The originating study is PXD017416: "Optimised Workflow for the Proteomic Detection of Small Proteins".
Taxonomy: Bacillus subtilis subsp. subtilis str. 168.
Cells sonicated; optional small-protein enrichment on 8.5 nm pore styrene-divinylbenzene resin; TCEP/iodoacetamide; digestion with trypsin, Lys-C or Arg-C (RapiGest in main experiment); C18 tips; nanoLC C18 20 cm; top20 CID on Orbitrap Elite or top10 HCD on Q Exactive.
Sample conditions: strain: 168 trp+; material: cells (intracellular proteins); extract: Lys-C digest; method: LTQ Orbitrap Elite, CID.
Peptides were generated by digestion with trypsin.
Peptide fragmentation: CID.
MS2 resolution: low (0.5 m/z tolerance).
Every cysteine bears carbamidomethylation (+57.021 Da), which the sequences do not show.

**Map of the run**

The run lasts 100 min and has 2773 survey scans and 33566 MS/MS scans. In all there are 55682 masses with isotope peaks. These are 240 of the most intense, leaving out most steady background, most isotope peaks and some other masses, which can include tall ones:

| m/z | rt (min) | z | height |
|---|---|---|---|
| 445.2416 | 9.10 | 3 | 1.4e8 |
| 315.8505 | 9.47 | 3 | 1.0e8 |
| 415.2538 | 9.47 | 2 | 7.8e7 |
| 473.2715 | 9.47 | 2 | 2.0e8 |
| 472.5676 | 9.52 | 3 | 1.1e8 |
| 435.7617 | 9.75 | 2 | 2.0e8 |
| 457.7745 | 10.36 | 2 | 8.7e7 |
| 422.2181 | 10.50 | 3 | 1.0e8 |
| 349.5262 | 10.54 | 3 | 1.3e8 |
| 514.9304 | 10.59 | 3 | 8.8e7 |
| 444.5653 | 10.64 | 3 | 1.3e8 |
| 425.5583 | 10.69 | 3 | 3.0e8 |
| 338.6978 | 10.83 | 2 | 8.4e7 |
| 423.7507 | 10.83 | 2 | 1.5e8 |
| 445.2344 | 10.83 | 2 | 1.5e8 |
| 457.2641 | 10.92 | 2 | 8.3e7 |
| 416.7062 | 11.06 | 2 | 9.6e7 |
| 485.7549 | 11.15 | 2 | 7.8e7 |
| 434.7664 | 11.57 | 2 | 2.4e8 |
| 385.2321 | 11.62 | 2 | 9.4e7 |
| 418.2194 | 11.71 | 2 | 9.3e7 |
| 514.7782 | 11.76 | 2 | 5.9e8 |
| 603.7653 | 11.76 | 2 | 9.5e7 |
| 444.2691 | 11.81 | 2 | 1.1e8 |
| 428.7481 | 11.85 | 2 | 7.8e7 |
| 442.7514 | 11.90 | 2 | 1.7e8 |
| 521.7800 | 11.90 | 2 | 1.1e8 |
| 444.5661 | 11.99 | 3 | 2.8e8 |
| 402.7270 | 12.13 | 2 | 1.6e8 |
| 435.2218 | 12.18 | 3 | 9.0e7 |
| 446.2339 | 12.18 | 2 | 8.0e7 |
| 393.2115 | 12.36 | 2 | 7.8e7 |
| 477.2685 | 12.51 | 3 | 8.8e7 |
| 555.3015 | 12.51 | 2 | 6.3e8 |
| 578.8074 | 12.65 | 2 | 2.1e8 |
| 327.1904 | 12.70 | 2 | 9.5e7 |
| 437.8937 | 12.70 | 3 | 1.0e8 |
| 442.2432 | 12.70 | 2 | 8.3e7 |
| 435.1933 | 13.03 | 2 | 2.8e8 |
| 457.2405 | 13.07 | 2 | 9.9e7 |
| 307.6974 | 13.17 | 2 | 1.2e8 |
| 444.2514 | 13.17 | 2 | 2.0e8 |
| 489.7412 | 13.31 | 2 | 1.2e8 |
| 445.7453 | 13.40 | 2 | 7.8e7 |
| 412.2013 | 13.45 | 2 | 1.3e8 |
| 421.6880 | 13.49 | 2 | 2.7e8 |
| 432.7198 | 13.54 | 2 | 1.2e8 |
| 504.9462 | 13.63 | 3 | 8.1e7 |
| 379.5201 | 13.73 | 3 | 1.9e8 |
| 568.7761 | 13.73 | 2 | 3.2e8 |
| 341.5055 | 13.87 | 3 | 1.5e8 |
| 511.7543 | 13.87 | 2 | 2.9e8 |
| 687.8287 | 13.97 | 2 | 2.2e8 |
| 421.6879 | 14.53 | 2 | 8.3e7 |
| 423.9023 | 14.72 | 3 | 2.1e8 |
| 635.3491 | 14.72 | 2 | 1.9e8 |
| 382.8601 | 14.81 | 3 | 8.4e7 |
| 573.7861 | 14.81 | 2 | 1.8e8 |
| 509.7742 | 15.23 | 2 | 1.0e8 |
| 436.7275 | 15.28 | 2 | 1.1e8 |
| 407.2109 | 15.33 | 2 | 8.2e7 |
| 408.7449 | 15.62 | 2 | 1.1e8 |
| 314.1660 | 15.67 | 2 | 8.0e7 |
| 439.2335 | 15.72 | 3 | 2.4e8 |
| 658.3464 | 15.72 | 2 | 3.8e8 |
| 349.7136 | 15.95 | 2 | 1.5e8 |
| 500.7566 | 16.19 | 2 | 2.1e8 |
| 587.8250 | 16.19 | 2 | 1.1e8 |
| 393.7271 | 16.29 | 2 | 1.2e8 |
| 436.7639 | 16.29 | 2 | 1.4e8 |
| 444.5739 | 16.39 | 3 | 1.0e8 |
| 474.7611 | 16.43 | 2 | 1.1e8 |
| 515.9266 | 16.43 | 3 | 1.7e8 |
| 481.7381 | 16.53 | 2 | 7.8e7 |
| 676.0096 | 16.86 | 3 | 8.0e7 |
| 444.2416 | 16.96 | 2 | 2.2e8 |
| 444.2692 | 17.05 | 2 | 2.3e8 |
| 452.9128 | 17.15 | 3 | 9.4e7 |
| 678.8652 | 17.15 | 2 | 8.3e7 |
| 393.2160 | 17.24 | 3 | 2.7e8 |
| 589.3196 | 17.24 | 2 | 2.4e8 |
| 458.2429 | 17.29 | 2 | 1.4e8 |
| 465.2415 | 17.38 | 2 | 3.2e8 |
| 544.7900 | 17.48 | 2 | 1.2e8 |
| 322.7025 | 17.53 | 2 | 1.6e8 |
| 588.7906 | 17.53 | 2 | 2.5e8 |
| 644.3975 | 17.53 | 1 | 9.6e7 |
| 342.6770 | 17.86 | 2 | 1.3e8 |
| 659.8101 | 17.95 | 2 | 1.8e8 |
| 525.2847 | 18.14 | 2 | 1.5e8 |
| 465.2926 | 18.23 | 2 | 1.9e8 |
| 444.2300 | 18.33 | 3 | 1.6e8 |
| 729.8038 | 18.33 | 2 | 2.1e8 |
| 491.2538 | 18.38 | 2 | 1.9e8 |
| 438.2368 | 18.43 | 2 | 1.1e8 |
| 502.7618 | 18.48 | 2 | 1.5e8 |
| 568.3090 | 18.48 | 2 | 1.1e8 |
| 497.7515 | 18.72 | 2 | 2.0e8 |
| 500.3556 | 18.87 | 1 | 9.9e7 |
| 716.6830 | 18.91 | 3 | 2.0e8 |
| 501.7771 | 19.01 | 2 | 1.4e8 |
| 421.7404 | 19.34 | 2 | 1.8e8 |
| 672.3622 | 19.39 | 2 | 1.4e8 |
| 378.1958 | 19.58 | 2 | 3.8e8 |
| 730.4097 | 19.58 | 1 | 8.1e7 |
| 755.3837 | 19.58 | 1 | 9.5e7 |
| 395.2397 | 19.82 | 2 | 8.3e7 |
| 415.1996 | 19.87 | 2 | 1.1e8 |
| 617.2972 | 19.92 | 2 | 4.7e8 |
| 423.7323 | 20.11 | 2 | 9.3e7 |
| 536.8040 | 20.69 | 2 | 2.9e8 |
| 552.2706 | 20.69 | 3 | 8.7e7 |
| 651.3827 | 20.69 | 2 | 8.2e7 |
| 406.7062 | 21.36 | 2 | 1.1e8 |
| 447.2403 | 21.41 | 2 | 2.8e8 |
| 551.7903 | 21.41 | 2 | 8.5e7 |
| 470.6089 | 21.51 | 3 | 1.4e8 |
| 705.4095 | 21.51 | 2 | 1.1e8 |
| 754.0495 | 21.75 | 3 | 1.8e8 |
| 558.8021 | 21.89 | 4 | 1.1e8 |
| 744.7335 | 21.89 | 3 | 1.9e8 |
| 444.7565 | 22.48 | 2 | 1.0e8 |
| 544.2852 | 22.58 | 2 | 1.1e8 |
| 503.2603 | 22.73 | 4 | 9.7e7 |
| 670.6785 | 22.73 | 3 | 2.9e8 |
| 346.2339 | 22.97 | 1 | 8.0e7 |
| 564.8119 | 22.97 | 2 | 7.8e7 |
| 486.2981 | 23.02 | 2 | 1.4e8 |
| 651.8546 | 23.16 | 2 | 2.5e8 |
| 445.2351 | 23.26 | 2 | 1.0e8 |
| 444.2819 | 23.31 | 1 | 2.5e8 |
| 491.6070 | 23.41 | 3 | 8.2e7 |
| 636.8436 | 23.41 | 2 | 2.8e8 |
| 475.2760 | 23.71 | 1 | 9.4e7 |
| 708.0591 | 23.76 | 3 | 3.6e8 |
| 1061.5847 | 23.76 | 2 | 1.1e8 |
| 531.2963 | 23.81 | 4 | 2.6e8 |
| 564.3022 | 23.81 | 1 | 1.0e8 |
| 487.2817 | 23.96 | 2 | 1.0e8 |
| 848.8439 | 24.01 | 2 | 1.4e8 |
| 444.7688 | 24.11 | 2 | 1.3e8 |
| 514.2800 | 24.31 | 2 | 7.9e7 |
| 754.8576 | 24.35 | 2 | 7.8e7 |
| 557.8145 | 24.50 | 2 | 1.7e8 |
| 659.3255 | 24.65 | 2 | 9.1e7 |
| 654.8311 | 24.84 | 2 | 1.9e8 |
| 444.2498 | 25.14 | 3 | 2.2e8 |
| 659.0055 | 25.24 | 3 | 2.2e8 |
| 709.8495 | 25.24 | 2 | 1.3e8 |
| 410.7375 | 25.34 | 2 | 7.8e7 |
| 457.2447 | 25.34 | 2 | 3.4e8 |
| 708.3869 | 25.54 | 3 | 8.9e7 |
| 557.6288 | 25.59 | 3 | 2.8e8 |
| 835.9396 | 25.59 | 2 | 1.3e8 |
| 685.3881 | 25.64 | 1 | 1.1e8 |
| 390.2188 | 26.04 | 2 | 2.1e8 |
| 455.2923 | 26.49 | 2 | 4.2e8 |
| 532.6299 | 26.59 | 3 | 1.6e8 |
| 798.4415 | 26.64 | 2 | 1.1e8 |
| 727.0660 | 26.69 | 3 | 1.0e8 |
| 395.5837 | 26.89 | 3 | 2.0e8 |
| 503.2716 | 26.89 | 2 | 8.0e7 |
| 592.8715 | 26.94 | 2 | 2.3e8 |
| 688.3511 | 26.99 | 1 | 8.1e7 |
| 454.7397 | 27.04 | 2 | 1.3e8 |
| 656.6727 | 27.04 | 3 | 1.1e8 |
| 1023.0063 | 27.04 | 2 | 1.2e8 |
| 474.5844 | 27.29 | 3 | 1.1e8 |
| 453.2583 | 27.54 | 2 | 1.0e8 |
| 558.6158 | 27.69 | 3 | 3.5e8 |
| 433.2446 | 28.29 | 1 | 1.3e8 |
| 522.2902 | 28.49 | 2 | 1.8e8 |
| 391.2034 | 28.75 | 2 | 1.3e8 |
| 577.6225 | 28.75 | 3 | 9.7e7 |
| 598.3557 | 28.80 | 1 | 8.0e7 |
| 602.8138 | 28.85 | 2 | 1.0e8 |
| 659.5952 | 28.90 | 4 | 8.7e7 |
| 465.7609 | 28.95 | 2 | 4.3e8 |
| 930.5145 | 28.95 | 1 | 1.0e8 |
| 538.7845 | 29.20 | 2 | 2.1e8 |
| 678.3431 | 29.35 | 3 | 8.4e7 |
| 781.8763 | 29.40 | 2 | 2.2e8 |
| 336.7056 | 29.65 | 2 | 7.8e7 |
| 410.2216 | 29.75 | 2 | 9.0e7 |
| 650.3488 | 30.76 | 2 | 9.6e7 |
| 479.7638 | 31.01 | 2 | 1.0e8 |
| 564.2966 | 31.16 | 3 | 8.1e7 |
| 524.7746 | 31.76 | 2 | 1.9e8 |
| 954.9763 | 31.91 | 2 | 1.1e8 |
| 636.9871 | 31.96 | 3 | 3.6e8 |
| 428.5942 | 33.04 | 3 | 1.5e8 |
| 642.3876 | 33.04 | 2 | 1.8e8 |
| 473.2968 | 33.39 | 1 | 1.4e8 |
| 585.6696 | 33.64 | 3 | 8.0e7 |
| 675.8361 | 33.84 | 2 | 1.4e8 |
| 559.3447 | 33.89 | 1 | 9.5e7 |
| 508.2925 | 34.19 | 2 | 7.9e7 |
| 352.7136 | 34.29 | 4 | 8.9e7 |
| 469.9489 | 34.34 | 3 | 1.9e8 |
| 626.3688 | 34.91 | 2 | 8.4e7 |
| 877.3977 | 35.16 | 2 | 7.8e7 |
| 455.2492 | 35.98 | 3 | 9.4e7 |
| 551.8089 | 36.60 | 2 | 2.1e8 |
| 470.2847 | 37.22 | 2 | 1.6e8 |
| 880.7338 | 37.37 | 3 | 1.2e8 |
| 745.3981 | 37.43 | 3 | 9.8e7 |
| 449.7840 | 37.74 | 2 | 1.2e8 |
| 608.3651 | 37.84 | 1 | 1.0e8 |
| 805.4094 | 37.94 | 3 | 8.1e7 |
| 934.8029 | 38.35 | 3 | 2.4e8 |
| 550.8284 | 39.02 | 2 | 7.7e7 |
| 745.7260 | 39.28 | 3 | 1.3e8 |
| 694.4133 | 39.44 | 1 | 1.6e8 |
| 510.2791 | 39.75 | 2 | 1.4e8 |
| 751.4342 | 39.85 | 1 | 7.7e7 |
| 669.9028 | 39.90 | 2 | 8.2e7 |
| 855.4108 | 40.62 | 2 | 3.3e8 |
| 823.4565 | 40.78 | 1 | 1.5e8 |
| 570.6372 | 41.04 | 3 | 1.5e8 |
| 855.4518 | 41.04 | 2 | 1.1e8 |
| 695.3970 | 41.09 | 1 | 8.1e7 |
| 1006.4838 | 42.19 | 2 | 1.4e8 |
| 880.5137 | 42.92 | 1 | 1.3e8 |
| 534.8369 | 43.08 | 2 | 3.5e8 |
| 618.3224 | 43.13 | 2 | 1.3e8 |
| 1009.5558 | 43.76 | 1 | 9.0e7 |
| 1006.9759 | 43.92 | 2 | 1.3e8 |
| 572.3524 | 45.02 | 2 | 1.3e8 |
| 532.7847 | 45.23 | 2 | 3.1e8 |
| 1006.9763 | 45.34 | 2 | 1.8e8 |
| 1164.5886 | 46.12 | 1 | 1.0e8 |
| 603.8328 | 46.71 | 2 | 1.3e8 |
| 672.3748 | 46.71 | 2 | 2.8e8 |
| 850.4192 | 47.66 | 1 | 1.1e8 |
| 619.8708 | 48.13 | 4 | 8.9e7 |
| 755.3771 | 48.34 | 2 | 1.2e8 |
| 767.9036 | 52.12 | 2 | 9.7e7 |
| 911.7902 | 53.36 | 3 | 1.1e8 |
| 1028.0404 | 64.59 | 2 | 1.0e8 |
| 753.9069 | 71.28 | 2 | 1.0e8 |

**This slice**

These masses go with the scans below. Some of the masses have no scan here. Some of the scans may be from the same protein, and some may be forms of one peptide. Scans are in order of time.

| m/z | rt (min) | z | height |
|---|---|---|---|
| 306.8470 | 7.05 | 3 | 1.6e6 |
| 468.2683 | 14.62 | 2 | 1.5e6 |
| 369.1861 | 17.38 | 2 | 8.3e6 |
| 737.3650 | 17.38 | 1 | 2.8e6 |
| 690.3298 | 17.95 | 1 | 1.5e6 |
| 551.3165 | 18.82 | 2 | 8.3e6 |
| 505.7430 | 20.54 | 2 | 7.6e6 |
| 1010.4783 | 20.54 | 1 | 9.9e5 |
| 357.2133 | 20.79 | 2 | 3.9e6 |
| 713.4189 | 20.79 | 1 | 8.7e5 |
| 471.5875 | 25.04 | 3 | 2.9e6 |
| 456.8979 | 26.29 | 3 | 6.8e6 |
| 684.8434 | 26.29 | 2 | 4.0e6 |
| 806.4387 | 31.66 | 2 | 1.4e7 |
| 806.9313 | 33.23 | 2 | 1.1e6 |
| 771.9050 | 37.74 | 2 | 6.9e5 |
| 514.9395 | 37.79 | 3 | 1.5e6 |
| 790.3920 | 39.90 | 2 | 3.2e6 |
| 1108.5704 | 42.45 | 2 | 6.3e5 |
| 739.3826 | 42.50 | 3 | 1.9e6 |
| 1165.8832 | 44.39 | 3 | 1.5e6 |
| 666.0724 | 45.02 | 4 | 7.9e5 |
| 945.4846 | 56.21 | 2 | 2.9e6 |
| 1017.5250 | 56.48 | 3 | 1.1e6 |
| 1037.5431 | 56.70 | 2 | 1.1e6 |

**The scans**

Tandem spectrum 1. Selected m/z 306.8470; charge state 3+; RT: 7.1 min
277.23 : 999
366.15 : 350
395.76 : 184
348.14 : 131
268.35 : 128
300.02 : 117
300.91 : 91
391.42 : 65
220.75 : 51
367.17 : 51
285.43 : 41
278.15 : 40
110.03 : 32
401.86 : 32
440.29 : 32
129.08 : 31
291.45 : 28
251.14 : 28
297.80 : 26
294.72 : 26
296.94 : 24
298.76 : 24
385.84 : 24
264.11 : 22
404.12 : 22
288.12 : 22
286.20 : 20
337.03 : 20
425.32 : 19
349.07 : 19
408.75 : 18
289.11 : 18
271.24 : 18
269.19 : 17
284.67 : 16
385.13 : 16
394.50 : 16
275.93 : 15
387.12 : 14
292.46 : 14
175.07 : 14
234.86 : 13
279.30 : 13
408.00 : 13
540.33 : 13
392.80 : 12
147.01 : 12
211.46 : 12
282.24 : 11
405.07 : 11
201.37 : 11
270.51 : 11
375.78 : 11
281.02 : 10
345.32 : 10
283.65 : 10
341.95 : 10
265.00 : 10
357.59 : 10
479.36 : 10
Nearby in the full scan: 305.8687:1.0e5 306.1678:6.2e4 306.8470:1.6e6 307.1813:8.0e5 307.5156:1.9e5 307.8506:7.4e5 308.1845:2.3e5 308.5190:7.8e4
Ions assigned:
440.29 → y3+ +HRK
277.23 → y4++ +I
391.42 → y6++ +ID
251.14 → b2+ +HI
366.15 → b3+ +D
129.08 → y1-H2O+
268.35 → y4-H2O++
348.14 → b3-H2O+
367.17 → b3+ M+1
Matches:
* HIDIHRK [90%]

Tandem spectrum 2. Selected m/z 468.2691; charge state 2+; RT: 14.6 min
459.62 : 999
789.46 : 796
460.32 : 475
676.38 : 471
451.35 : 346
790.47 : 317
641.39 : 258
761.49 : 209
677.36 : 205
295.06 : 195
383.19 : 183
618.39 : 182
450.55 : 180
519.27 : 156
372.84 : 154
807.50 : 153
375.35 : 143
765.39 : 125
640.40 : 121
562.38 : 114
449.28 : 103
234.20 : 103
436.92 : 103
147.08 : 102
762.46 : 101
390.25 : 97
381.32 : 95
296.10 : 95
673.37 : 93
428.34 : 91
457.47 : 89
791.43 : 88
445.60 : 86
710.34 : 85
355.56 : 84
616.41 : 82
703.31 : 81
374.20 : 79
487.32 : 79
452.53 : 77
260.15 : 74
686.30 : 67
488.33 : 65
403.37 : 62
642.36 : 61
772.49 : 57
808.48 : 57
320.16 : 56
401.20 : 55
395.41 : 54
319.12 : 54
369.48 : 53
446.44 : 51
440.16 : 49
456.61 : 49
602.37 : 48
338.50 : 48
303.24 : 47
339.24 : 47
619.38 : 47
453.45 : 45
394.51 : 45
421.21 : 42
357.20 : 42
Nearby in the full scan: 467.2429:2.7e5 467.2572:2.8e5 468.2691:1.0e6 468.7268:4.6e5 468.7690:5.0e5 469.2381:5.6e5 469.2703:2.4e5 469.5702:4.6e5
Ions assigned:
147.08 → y1+ +K
260.15 → y2+ +L
374.20 → y3+ +N
487.32 → y4+ +L
616.41 → y5+ +E
320.16 → b2+ +YR
449.28 → b3+ +E
562.38 → b4+ +L
676.38 → b5+ +N
789.46 → b6+ +L
357.20 → y3-NH3+
303.24 → b2-NH3+
421.21 → a3+
761.49 → a6+
459.62 → precursor-H2O++
677.36 → b5+ M+1
790.47 → b6+ M+1
Matches:
* YRELNLK [98%]

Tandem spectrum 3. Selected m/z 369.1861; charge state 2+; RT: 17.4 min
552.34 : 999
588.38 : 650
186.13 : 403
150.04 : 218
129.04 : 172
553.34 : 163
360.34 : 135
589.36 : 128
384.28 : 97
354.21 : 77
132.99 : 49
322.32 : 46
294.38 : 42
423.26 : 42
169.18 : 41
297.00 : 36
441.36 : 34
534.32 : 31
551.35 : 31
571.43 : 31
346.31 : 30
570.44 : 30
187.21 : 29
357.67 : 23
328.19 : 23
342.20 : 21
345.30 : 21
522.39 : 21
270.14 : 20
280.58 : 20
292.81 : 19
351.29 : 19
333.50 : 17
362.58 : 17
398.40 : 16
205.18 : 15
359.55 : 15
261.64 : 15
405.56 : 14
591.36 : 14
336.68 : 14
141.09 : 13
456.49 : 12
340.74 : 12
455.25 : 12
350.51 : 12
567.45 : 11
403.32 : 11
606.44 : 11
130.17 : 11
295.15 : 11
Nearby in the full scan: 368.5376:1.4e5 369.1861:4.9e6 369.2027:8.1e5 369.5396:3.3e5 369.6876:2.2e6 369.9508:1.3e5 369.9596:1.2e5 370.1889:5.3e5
Ions assigned:
150.04 → y1+ +M
354.21 → y3+ +GF
552.34 → y5+ +PT
186.13 → b2+ +GK
384.28 → b4+ +PT
441.36 → b5+ +G
588.38 → b6+ +F
534.32 → y5-H2O+
169.18 → b2-NH3+
423.26 → b5-H2O+
570.44 → b6-H2O+
571.43 → b6-NH3+
360.34 → precursor-H2O++
553.34 → y5+ M+1
589.36 → b6+ M+1
Matches:
* GKPTGFM [99%]

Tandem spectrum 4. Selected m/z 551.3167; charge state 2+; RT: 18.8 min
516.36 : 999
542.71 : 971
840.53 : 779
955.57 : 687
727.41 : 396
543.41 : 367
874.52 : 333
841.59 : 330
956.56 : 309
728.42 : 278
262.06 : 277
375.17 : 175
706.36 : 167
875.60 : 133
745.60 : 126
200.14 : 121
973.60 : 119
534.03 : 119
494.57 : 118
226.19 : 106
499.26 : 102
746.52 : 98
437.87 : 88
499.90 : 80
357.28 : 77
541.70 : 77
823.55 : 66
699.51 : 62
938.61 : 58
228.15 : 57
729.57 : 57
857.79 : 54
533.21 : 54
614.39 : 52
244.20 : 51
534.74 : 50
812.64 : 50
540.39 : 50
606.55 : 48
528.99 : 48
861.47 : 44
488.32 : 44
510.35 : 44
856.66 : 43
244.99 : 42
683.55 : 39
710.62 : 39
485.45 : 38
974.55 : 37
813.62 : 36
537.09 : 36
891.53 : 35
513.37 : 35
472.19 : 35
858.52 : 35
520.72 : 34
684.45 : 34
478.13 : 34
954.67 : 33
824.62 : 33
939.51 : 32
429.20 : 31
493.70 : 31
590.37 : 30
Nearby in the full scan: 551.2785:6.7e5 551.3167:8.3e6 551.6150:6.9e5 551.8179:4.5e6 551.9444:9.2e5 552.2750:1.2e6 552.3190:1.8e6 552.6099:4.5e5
Ions assigned:
262.06 → y2+ +DK
375.17 → y3+ +I
488.32 → y4+ +I
745.60 → y6+ +RT
874.52 → y7+ +E
437.87 → y7++
494.57 → y8++ +I
228.15 → b2+ +NI
513.37 → b4+ +ER
614.39 → b5+ +T
727.41 → b6+ +I
840.53 → b7+ +I
955.57 → b8+ +D
244.20 → y2-H2O+
856.66 → y7-H2O+
823.55 → b7-NH3+
938.61 → b8-NH3+
200.14 → a2+
542.71 → precursor-H2O++
824.62 → b7-NH3+ M+1
841.59 → b7+ M+1
875.60 → y7+ M+1
939.51 → b8-NH3+ M+1
956.56 → b8+ M+1
Matches:
* NIERTIIDK [95%]

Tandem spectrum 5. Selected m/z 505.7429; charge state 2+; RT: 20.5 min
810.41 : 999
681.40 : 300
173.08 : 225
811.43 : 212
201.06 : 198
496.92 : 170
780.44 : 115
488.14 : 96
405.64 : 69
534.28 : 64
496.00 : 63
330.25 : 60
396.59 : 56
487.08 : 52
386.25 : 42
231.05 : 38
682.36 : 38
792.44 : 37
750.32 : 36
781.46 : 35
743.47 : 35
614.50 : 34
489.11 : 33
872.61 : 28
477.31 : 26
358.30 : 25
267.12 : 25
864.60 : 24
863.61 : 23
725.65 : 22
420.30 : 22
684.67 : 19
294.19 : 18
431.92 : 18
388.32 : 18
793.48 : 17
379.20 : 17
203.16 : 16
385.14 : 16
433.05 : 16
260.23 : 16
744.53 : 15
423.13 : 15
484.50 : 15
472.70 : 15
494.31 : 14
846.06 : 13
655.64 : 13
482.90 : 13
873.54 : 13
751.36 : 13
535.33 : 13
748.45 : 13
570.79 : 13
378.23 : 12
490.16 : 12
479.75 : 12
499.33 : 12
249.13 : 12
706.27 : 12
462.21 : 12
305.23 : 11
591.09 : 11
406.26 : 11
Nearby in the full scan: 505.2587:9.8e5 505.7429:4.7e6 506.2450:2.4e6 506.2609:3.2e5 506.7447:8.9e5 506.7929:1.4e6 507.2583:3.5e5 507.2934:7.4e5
Ions assigned:
420.30 → y4+
534.28 → y5+ +N
681.40 → y6+ +F
810.41 → y7+ +E
201.06 → b2+ +SI
330.25 → b3+ +E
477.31 → b4+ +F
792.44 → y7-H2O+
173.08 → a2+
496.92 → precursor-H2O++
535.33 → y5+ M+1
682.36 → y6+ M+1
793.48 → y7-H2O+ M+1
811.43 → y7+ M+1
Matches:
* SIEFNDGTK [99%]

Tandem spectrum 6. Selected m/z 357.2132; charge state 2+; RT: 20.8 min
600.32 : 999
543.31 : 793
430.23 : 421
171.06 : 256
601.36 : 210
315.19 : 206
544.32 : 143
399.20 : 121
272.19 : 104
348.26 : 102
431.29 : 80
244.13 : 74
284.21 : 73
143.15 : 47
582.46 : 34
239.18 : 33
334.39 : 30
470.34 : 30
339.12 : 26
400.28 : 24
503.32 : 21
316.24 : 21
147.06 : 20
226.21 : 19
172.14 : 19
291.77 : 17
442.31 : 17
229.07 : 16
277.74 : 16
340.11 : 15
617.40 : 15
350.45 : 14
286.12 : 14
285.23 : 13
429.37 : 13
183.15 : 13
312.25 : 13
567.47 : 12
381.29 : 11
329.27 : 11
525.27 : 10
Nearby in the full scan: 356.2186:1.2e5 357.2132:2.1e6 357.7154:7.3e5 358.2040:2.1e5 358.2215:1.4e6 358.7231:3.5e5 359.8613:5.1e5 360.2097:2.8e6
Ions assigned:
244.13 → y2+ +PK
315.19 → y3+ +A
430.23 → y4+ +D
543.31 → y5+ +I
272.19 → y5++
600.32 → y6+ +G
171.06 → b2+ +LG
284.21 → b3+ +I
399.20 → b4+ +D
470.34 → b5+ +A
582.46 → y6-H2O+
143.15 → a2+
348.26 → precursor-H2O++
400.28 → b4+ M+1
431.29 → y4+ M+1
544.32 → y5+ M+1
601.36 → y6+ M+1
Matches:
* LGIDAPK [99%]

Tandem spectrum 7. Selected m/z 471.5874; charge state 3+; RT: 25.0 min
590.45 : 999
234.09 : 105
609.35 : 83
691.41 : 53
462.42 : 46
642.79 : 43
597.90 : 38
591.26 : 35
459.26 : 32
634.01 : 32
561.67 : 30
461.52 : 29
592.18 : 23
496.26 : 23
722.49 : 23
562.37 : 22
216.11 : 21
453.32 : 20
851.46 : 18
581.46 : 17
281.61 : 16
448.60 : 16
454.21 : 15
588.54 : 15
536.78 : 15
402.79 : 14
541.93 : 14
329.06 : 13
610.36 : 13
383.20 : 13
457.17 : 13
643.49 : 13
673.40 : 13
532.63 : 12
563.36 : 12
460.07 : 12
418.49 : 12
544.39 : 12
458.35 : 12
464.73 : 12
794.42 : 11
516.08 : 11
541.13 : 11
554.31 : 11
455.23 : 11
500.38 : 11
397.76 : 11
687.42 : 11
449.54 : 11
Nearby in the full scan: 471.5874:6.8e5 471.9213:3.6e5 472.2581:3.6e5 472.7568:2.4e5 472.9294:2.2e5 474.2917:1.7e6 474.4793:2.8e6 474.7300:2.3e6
Ions assigned:
234.09 → y2+ +SK
562.37 → y5+ +GRD
691.41 → y6+ +E
459.26 → y8++ +LI
496.26 → b4+
609.35 → b5+ +L
722.49 → b6+ +I
590.45 → b10++
634.01 → b11++ +S
216.11 → y2-H2O+
610.36 → b5+ M+1
Matches:
* (-17.03)-QRDLLIEGRDSK [99%]

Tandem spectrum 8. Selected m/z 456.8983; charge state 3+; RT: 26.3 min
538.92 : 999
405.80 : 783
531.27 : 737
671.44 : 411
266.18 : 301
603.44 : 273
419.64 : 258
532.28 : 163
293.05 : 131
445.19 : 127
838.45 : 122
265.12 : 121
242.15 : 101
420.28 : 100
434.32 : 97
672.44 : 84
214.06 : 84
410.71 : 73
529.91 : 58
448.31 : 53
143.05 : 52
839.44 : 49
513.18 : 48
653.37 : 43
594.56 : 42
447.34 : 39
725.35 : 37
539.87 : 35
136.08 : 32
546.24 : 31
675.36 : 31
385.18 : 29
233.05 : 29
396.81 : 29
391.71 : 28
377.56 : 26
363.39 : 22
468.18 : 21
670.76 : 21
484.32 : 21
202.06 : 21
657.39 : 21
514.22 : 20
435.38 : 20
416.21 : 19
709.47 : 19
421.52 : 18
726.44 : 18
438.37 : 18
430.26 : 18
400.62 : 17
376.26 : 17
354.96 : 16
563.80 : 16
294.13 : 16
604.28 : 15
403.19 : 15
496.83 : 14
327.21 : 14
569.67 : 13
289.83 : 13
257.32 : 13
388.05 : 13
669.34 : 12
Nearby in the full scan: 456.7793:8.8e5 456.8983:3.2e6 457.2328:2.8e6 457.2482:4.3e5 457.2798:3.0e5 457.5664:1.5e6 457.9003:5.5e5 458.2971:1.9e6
Ions assigned:
434.32 → y4+
531.27 → y5+ +P
266.18 → y5++
538.92 → y9++
293.05 → b2+ +YE
725.35 → b5+ +FRE
363.39 → b5++
838.45 → b6+ +L
419.64 → b6++
468.18 → b7++ +P
265.12 → a2+
435.38 → y4+ M+1
532.28 → y5+ M+1
726.44 → b5+ M+1
839.44 → b6+ M+1
Matches:
* YEFRELPGTEK [99%]

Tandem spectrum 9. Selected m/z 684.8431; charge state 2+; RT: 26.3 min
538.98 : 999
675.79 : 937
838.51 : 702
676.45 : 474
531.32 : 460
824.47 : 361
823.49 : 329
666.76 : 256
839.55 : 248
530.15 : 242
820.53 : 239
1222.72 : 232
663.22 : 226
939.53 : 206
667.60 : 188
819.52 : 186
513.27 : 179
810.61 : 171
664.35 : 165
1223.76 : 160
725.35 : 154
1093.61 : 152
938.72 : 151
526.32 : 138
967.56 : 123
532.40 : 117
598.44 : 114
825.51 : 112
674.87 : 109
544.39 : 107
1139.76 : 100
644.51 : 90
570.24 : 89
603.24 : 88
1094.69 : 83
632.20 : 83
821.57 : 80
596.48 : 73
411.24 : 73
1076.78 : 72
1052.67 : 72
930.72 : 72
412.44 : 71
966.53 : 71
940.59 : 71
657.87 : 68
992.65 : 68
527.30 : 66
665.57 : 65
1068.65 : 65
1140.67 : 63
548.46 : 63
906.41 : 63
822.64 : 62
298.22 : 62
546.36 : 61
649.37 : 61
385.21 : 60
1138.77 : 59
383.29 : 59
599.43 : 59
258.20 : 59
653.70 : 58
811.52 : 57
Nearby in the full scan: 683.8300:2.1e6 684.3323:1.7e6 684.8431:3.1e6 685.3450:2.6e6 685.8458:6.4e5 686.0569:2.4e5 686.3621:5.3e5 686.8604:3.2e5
The same neutral mass as scan 8, at another charge and at about the same time. Recurring here: that scan's b5+, b6+, y5+ and y9++.
Ions assigned:
531.32 → y5+
644.51 → y6+ +L
1076.78 → y9+ +FRE
538.98 → y9++
596.48 → b4+
725.35 → b5+ +E
838.51 → b6+ +L
992.65 → b8+ +PG
1093.61 → b9+ +T
1222.72 → b10+ +E
258.20 → y2-H2O+
513.27 → y5-H2O+
820.53 → b6-H2O+
675.79 → precursor-H2O++
532.40 → y5+ M+1
821.57 → b6-H2O+ M+1
839.55 → b6+ M+1
1094.69 → b9+ M+1
1223.76 → b10+ M+1
Matches:
* YEFRELPGTEK [99%]

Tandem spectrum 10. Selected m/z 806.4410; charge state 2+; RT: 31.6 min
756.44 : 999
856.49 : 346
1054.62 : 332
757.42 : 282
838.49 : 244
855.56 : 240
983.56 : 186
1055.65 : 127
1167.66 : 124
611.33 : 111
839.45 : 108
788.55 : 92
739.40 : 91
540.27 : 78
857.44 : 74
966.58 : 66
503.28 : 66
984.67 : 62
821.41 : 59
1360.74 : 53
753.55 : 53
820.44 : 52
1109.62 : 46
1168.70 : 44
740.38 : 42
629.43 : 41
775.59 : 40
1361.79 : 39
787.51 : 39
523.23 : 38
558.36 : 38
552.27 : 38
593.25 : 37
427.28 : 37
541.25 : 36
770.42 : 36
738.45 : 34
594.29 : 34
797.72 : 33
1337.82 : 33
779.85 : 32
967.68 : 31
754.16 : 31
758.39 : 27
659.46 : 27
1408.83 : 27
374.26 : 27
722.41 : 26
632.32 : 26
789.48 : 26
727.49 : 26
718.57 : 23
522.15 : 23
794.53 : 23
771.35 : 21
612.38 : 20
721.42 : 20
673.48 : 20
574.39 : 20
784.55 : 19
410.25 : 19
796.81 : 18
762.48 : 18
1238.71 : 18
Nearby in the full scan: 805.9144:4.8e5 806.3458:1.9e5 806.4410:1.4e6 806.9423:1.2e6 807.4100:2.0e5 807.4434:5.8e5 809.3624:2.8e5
Ions assigned:
374.26 → y4+
503.28 → y5+ +E
659.46 → y7+ +GV
756.44 → y8+ +P
855.56 → y9+ +V
983.56 → y10+ +Q
1054.62 → y11+ +A
1167.66 → y12+ +L
727.49 → y15++ +TGQ
558.36 → b6+
629.43 → b7+ +A
757.42 → b8+ +Q
856.49 → b9+ +V
1109.62 → b12+ +PGV
1238.71 → b13+ +E
1337.82 → b14+ +V
1408.83 → b15+ +A
738.45 → y8-H2O+
966.58 → y10-NH3+
427.28 → b5-H2O+
540.27 → b6-H2O+
611.33 → b7-H2O+
739.40 → b8-H2O+ or y8-NH3+
838.49 → b9-H2O+ or y9-NH3+
758.39 → b8+ M+1
857.44 → b9+ M+1
967.68 → y10-NH3+ M+1
984.67 → y10+ M+1
1055.65 → y11+ M+1
1168.70 → y12+ M+1
Matches:
* TGTGQLAQVPGVEVAGK [99%]

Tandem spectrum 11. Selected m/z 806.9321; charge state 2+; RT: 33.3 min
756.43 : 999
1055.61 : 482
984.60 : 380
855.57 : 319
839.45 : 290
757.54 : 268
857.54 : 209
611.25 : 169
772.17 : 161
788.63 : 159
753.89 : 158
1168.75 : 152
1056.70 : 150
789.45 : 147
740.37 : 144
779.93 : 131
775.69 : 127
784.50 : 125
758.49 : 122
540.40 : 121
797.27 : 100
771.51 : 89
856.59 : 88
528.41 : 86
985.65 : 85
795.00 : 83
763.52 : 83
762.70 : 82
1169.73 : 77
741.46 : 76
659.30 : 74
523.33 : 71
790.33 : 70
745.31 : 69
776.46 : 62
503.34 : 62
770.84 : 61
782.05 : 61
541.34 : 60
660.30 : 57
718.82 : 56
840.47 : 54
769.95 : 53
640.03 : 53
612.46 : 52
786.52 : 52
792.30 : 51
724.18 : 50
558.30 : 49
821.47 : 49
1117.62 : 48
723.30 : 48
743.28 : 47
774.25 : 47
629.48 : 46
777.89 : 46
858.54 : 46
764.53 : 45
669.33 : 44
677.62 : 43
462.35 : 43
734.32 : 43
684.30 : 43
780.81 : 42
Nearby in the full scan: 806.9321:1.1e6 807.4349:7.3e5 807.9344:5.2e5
Relative to scan 10, the neutral mass is about 0.98 Da heavier. Recurring here: scan 10's b6+, b7+, y5+, y7+, y8+ and y9+.
Ions assigned:
503.34 → y5+
659.30 → y7+ +GV
756.43 → y8+ +P
855.57 → y9+ +V
984.60 → y10+ +Q(+0.98)
1055.61 → y11+ +A
528.41 → y11++
1168.75 → y12+ +L
558.30 → b6+
629.48 → b7+ +A
857.54 → b9+ +Q(+0.98)V
540.40 → b6-H2O+
740.37 → b8-H2O+
839.45 → b9-H2O+
757.54 → y8+ M+1
856.59 → y9+ M+1
858.54 → b9+ M+1
985.65 → y10+ M+1
1056.70 → y11+ M+1
1169.73 → y12+ M+1
Matches:
* TGTGQLAQ(+0.98)VPGVEVAGK [99%]

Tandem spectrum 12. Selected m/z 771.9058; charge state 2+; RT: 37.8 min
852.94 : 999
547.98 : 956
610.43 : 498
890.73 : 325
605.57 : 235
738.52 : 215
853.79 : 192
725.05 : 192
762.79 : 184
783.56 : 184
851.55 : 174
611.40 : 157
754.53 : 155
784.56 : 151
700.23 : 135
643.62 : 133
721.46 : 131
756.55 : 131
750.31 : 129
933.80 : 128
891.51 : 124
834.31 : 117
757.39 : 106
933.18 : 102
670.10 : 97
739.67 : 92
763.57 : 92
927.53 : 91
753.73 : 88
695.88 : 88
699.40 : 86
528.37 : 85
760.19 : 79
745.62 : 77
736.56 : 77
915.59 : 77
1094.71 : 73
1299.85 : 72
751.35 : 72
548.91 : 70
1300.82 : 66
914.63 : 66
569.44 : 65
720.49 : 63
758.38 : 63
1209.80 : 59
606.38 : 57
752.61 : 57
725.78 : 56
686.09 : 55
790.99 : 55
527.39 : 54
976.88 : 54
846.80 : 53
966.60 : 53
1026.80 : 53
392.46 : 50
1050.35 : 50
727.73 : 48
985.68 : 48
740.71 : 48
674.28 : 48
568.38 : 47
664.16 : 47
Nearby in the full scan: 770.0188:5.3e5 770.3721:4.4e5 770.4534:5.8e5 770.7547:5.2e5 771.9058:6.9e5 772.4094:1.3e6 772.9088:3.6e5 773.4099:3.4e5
Ions assigned:
610.43 → y5+
738.52 → y6+ +Q
851.55 → y7+ +I
1094.71 → y9+ +GW
547.98 → y9++
1209.80 → y10+ +N(+0.98)
605.57 → y10++
670.10 → y11++ +E
720.49 → y6-H2O+
721.46 → y6-NH3+
674.28 → b6-H2O+
762.79 → precursor-H2O++
611.40 → y5+ M+1
739.67 → y6+ M+1
Matches:
* GFEN(+0.98)GWIQPRIPK [99%]

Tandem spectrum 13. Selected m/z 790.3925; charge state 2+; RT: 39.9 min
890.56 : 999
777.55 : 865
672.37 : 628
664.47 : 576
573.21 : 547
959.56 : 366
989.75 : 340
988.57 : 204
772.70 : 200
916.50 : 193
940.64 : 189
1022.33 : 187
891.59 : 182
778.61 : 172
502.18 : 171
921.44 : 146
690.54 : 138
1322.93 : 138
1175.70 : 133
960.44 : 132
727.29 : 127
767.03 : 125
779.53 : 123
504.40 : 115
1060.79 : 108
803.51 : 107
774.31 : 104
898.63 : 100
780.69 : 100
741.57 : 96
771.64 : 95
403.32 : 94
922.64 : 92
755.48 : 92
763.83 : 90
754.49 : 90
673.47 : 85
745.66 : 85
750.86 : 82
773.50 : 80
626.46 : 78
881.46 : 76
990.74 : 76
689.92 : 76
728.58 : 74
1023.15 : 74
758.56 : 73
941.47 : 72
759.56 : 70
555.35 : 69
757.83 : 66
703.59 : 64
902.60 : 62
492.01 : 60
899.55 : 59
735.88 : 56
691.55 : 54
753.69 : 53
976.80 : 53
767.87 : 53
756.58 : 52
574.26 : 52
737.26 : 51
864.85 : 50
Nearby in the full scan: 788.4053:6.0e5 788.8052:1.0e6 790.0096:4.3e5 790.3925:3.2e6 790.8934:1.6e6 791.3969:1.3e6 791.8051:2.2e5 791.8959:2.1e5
Ions assigned:
403.32 → y4+
504.40 → y5+ +T
664.47 → y6+ +C
777.55 → y7+ +L
890.56 → y8+ +I
989.75 → y9+ +V
1060.79 → y10+ +A
1175.70 → y11+ +D
1322.93 → y12+ +F
690.54 → b6+
803.51 → b7+ +I
916.50 → b8+ +L
502.18 → b4-H2O+
573.21 → b5-H2O+
672.37 → b6-H2O+
898.63 → b8-H2O+
691.55 → b6+ M+1
778.61 → y7+ M+1
891.59 → y8+ M+1
990.74 → y9+ M+1
Matches:
* EQFDAVILCTGAQK [99%]

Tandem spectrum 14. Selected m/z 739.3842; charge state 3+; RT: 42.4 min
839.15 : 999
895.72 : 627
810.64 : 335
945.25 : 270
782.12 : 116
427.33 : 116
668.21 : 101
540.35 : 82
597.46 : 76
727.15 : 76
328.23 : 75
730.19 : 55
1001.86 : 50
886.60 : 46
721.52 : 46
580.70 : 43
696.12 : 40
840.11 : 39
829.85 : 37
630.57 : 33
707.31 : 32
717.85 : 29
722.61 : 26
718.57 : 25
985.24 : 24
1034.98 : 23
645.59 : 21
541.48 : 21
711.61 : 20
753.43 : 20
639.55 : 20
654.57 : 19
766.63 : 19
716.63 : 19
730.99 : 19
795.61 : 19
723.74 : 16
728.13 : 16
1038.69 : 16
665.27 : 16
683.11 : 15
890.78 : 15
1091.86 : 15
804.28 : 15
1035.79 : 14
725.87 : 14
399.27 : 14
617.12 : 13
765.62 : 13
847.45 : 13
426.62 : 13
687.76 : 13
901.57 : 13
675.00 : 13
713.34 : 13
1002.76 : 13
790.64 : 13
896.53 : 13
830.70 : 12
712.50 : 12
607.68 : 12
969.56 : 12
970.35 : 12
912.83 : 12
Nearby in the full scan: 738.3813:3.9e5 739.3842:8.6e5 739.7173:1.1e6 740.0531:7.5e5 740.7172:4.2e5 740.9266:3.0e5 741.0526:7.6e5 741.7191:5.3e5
Ions assigned:
886.60 → y8+
645.59 → y12++
696.12 → y13++ +T
753.43 → y14++ +D
782.12 → y15++ +G
810.64 → y16++ +G
839.15 → y17++ +G
895.72 → y18++ +I
945.25 → y19++ +V
1001.86 → y20++ +I
668.21 → y20+++
328.23 → b3+ +DVI
427.33 → b4+ +V
540.35 → b5+ +I
541.48 → b5+ M+1
Matches:
* DVIVIGGGDTGADCVATALRQK [99%]

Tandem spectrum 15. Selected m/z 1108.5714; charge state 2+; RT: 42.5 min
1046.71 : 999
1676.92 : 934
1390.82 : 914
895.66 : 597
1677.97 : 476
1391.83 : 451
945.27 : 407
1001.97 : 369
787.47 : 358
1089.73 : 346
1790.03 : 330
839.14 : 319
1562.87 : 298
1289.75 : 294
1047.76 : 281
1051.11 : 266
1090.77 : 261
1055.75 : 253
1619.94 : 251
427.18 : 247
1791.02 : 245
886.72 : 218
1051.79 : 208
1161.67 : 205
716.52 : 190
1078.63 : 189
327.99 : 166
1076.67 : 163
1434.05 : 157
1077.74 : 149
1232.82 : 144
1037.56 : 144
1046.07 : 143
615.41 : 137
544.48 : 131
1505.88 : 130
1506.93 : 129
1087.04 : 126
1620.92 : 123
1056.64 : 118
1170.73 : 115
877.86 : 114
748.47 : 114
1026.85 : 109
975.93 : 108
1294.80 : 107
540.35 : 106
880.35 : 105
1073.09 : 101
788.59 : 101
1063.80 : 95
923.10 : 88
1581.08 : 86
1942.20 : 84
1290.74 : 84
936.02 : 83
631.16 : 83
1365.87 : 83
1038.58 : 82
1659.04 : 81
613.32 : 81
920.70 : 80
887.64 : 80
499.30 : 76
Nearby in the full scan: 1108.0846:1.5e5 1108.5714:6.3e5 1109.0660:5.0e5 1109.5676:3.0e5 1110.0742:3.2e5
Same neutral mass as scan 14, in a different charge state and at about the same time. Recurring here: scan 14's b5+, y8+, y17++, y18++, y19++ and y20++.
Ions assigned:
544.48 → y4+
615.41 → y5+ +A
716.52 → y6+ +T
787.47 → y7+ +A
886.72 → y8+ +V
1046.71 → y9+ +C
1161.67 → y10+ +D
1232.82 → y11+ +A
1289.75 → y12+ +G
1390.82 → y13+ +T
1505.88 → y14+ +D
1562.87 → y15+ +G
1619.94 → y16+ +G
1676.92 → y17+ +G
839.14 → y17++
1790.03 → y18+ +I
895.66 → y18++
945.27 → y19++ +V
1001.97 → y20++ +I
1051.11 → y21++ +V
540.35 → b5+
1055.75 → b12+
1170.73 → b13+ +D
1942.20 → b20+
1037.56 → b12-H2O+
788.59 → y7+ M+1
887.64 → y8+ M+1
1038.58 → b12-H2O+ M+1
1047.76 → y9+ M+1
1056.64 → b12+ M+1
1290.74 → y12+ M+1
1391.83 → y13+ M+1
1506.93 → y14+ M+1
1620.92 → y16+ M+1
1677.97 → y17+ M+1
1791.02 → y18+ M+1
Matches:
* DVIVIGGGDTGADCVATALRQK [99%]

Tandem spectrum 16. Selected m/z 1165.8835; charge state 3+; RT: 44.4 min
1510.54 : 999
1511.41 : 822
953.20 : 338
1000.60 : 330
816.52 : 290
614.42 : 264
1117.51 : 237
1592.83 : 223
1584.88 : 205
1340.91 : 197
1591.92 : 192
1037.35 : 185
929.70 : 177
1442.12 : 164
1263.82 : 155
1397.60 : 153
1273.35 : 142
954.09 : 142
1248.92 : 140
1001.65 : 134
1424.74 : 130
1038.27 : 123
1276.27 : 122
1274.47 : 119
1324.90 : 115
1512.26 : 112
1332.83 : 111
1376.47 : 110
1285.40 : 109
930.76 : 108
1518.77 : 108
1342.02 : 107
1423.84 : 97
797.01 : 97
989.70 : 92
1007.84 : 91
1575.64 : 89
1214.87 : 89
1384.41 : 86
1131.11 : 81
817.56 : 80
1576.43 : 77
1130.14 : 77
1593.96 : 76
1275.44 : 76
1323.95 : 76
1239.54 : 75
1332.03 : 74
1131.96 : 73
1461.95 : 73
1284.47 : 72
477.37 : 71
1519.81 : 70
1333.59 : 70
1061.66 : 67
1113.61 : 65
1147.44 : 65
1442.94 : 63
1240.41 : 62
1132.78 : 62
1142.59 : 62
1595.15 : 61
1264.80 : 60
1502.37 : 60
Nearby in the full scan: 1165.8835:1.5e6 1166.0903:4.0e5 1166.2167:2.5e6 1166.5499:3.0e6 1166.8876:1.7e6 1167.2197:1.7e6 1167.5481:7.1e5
Ions assigned:
614.42 → y6+
816.52 → y8+ +SD
929.70 → y9+ +I
1000.60 → y10+ +A
1113.61 → y11+ +L
1214.87 → y12+ +T
1518.77 → y15+ +GSC
953.20 → y18++ +PCE
1037.35 → y20++ +PA
1117.51 → y21++ +C
1273.35 → y24++ +GRV
1323.95 → y25++ +T
1397.60 → y26++ +F
1510.54 → y28++ +PE
477.37 → b4+
1263.82 → b11+
1423.84 → b12+ +C
1591.92 → b14+ +PA
989.70 → b17++ +PCE
1061.66 → b19++ +GS
1248.92 → b22++ +CTL
1284.47 → b23++ +A
1340.91 → b24++ +I
1384.41 → b25++ +S
1442.12 → b26++ +D
1575.64 → b29++ or y29-NH3++
817.56 → y8+ M+1
930.76 → y9+ M+1
1001.65 → y10+ M+1
1264.80 → b11+ M+1
1519.81 → y15+ M+1
1592.83 → b14+ M+1
Matches:
* TNNFPEFTGRVCPAPCEGSCTLAISDPAVSIK [99%]

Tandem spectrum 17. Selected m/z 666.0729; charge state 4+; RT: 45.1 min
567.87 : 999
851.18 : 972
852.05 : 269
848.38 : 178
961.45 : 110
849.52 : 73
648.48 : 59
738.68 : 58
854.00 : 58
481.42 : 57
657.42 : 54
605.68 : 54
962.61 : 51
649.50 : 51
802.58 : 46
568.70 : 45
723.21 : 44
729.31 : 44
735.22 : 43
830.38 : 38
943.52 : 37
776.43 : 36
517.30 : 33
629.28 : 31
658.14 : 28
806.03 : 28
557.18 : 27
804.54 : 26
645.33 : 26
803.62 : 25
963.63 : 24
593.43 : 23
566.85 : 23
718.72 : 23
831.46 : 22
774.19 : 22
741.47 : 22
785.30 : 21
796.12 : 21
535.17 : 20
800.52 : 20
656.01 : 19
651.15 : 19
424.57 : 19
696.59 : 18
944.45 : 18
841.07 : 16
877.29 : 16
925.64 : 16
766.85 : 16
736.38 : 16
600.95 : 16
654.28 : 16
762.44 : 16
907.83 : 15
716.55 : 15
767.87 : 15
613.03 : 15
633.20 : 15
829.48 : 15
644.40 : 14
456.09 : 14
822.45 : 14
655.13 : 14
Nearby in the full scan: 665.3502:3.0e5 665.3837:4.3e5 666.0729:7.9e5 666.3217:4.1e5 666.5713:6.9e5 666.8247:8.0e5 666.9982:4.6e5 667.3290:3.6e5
Ions assigned:
802.58 → y14++
851.18 → y15++ +P
567.87 → y15+++
735.22 → b6+
848.38 → b7+ +L
961.45 → b8+ +L
830.38 → b7-H2O+
736.38 → b6+ M+1
831.46 → b7-H2O+ M+1
849.52 → b7+ M+1
962.61 → b8+ M+1
Matches:
* EM(+15.99)TVEELLPGAFSSEDLHDERKL [90%]

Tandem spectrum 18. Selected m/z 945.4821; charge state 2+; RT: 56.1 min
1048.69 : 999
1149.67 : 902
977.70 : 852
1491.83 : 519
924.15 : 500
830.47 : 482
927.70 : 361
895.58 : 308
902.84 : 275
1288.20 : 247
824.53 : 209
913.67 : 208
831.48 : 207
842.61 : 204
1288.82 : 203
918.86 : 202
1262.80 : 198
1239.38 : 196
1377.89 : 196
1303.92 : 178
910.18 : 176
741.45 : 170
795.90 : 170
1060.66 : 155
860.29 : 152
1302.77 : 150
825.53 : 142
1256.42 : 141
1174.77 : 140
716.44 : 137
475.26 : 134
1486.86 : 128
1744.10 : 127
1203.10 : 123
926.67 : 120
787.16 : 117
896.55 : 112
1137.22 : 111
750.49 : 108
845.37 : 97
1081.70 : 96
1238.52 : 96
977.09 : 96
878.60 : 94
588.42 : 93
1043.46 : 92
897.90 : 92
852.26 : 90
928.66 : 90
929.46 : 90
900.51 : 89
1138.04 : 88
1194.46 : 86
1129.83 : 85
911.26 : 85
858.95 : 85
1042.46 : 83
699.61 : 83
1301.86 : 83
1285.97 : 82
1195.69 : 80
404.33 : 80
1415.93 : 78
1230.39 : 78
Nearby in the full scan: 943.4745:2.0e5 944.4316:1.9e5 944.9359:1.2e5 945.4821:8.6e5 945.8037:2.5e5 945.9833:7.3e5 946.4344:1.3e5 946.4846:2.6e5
Ions assigned:
404.33 → y4+
475.26 → y5+ +A
588.42 → y6+ +L
716.44 → y7+ +Q
830.47 → y8+ +N
977.70 → y9+ +F
1048.69 → y10+ +A
1149.67 → y11+ +T
1262.80 → y12+ +L
1377.89 → y13+ +D
1491.83 → y14+ +N
741.45 → b7+
842.61 → b8+ +T
913.67 → b9+ +A
1060.66 → b10+ +F
1174.77 → b11+ +N
1302.77 → b12+ +Q
1415.93 → b13+ +L
1486.86 → b14+ +A
1744.10 → b17+ +DAA
824.53 → b8-H2O+
895.58 → b9-H2O+
831.48 → y8+ M+1
Matches:
* DLAVNDLTAFNQLADAAK [99%]

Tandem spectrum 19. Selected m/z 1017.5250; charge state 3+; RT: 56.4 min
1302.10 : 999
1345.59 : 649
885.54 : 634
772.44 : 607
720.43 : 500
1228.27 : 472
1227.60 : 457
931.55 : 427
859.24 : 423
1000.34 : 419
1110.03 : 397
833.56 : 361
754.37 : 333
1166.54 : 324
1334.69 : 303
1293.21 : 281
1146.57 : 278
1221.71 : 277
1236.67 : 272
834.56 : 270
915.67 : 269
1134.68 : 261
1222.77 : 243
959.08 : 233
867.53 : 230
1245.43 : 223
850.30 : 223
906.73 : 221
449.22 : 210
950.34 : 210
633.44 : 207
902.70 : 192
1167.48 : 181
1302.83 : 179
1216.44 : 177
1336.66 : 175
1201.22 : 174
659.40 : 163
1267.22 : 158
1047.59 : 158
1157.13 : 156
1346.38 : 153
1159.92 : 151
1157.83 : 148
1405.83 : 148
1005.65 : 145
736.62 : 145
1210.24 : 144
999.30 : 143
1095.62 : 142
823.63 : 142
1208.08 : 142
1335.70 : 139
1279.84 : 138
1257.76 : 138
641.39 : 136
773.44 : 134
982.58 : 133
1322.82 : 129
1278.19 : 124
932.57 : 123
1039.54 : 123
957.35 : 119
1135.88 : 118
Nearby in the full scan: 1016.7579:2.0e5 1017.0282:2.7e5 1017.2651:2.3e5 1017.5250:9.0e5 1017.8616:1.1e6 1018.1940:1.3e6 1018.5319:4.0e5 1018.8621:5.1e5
Ions assigned:
449.22 → y4+
633.44 → y6+ +AL
720.43 → y7+ +S
833.56 → y8+ +I
932.57 → y9+ +V
1047.59 → y10+ +D
1134.68 → y11+ +S
1221.71 → y12+ +S
1334.69 → y13+ +L
1405.83 → y14+ +A
1095.62 → y21++
1159.92 → y22++ +Q
1216.44 → y23++ +I
823.63 → b14++
859.24 → b15++ +A
959.08 → b17++ +LS
1110.03 → b20++ +SDV
1166.54 → b21++ +I
1245.43 → b23++ +SA
1302.10 → b24++ +L
1345.59 → b25++ +S
906.73 → b16-H2O++
1157.13 → b21-H2O++
915.67 → b16++ or y9-NH3+
1135.88 → y11+ M+1
1222.77 → y12+ M+1
1335.70 → y13+ M+1
Matches:
* EIYLTIQEENNRAAALSSDVISALSSQK [99%]

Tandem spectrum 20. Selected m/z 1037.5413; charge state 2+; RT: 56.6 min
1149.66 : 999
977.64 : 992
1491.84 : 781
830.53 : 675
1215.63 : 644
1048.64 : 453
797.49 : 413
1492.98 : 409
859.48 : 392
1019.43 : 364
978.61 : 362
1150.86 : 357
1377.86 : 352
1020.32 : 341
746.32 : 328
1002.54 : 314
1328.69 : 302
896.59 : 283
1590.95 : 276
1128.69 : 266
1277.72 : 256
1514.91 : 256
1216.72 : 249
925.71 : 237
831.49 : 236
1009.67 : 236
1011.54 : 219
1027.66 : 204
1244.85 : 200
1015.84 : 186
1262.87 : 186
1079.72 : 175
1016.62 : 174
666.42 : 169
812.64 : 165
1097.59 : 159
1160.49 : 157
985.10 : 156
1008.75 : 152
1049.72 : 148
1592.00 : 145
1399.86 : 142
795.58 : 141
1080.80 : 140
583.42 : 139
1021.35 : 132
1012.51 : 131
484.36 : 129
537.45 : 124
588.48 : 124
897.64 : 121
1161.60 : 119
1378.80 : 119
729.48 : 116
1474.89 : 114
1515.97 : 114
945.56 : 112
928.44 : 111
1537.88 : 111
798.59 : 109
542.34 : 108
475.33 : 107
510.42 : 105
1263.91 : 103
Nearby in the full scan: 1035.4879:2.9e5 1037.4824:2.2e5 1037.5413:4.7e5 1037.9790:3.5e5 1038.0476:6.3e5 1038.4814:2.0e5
Compared with scan 18, this peptide measures about 184.12 Da heavier. Shared peaks include scan 18's y6+, y8+, y9+, y10+, y11+, y12+, y13+ and y14+. Shifted by that mass: scan 18's b7+ to 925.71 (b9+ here), b9+ to 1097.59 (b11+ here), b10+ to 1244.85 (b12+ here).
Ions assigned:
475.33 → y5+
588.48 → y6+ +L
830.53 → y8+ +NQ
977.64 → y9+ +F
1048.64 → y10+ +A
1149.66 → y11+ +T
1262.87 → y12+ +L
1377.86 → y13+ +D
1491.84 → y14+ +N
746.32 → y14++
1590.95 → y15+ +V
945.56 → y18++ +DLA
484.36 → b5+
583.42 → b6+ +V
812.64 → b8+ +ND
925.71 → b9+ +L
1097.59 → b11+ +TA
1244.85 → b12+ +F
795.58 → b8-NH3+
1009.67 → b10-NH3+
1079.72 → b11-H2O+
831.49 → y8+ M+1
978.61 → y9+ M+1
1049.72 → y10+ M+1
1080.80 → b11-H2O+ M+1
1150.86 → y11+ M+1
1263.91 → y12+ M+1
1378.80 → y13+ M+1
1492.98 → y14+ M+1
1592.00 → y15+ M+1
Matches:
* LADLAVNDLTAFNQLADAAK [99%]

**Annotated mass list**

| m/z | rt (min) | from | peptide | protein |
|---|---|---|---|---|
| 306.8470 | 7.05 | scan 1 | HIDIHRK | csrA |
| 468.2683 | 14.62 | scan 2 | YRELNLK | yusI |
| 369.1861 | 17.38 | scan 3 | GKPTGFM | gltB |
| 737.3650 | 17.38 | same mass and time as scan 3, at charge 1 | GKPTGFM | gltB |
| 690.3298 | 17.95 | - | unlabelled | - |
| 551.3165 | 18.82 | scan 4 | NIERTIIDK | gltB |
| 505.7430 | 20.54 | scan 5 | SIEFNDGTK | ponA |
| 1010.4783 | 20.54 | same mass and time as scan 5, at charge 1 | SIEFNDGTK | ponA |
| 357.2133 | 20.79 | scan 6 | LGIDAPK | csrA |
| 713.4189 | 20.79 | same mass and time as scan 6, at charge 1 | LGIDAPK | csrA |
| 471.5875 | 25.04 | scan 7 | (-17.03)-QRDLLIEGRDSK | gltB |
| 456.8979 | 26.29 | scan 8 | YEFRELPGTEK | gltB |
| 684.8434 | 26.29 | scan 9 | YEFRELPGTEK | gltB |
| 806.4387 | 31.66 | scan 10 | TGTGQLAQVPGVEVAGK | ponA |
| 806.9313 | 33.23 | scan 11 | TGTGQLAQ(+0.98)VPGVEVAGK | ponA |
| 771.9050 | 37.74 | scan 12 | GFEN(+0.98)GWIQPRIPK | gltB |
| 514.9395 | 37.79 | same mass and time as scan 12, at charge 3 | GFEN(+0.98)GWIQPRIPK | gltB |
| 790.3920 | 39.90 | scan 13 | EQFDAVILCTGAQK | gltB |
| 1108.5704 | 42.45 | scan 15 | DVIVIGGGDTGADCVATALRQK | gltB |
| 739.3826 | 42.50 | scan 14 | DVIVIGGGDTGADCVATALRQK | gltB |
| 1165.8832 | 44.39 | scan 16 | TNNFPEFTGRVCPAPCEGSCTLAISDPAVSIK | gltB |
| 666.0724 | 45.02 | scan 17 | EM(+15.99)TVEELLPGAFSSEDLHDERKL | cdd |
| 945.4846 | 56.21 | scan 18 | DLAVNDLTAFNQLADAAK | rplT |
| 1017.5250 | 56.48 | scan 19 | EIYLTIQEENNRAAALSSDVISALSSQK | csrA |
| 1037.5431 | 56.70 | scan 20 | LADLAVNDLTAFNQLADAAK | rplT |

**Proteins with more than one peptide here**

- Scans 1, 6 and 19: 3 peptides of Translational regulator CsrA (csrA, P33911). These scans cover residues 32-73 of its 74 residues.
- Scans 3, 4, 7, 8, 9, 12, 13, 14, 15 and 16: 8 peptides of Glutamate synthase [NADPH] small chain (gltB, O34399). These scans cover residues 2-8, 95-148, 236-261, 294-315 and 398-408 of its 493 residues.
- Scans 5, 10 and 11: 2 peptides of Penicillin-binding protein 1A/1B (ponA, P39793). These scans cover residues 520-528 and 557-573 of its 914 residues.
- Scans 18 and 20: 2 peptides of Large ribosomal subunit protein bL20 (rplT, P55873). These scans cover residues 95-114 of its 119 residues.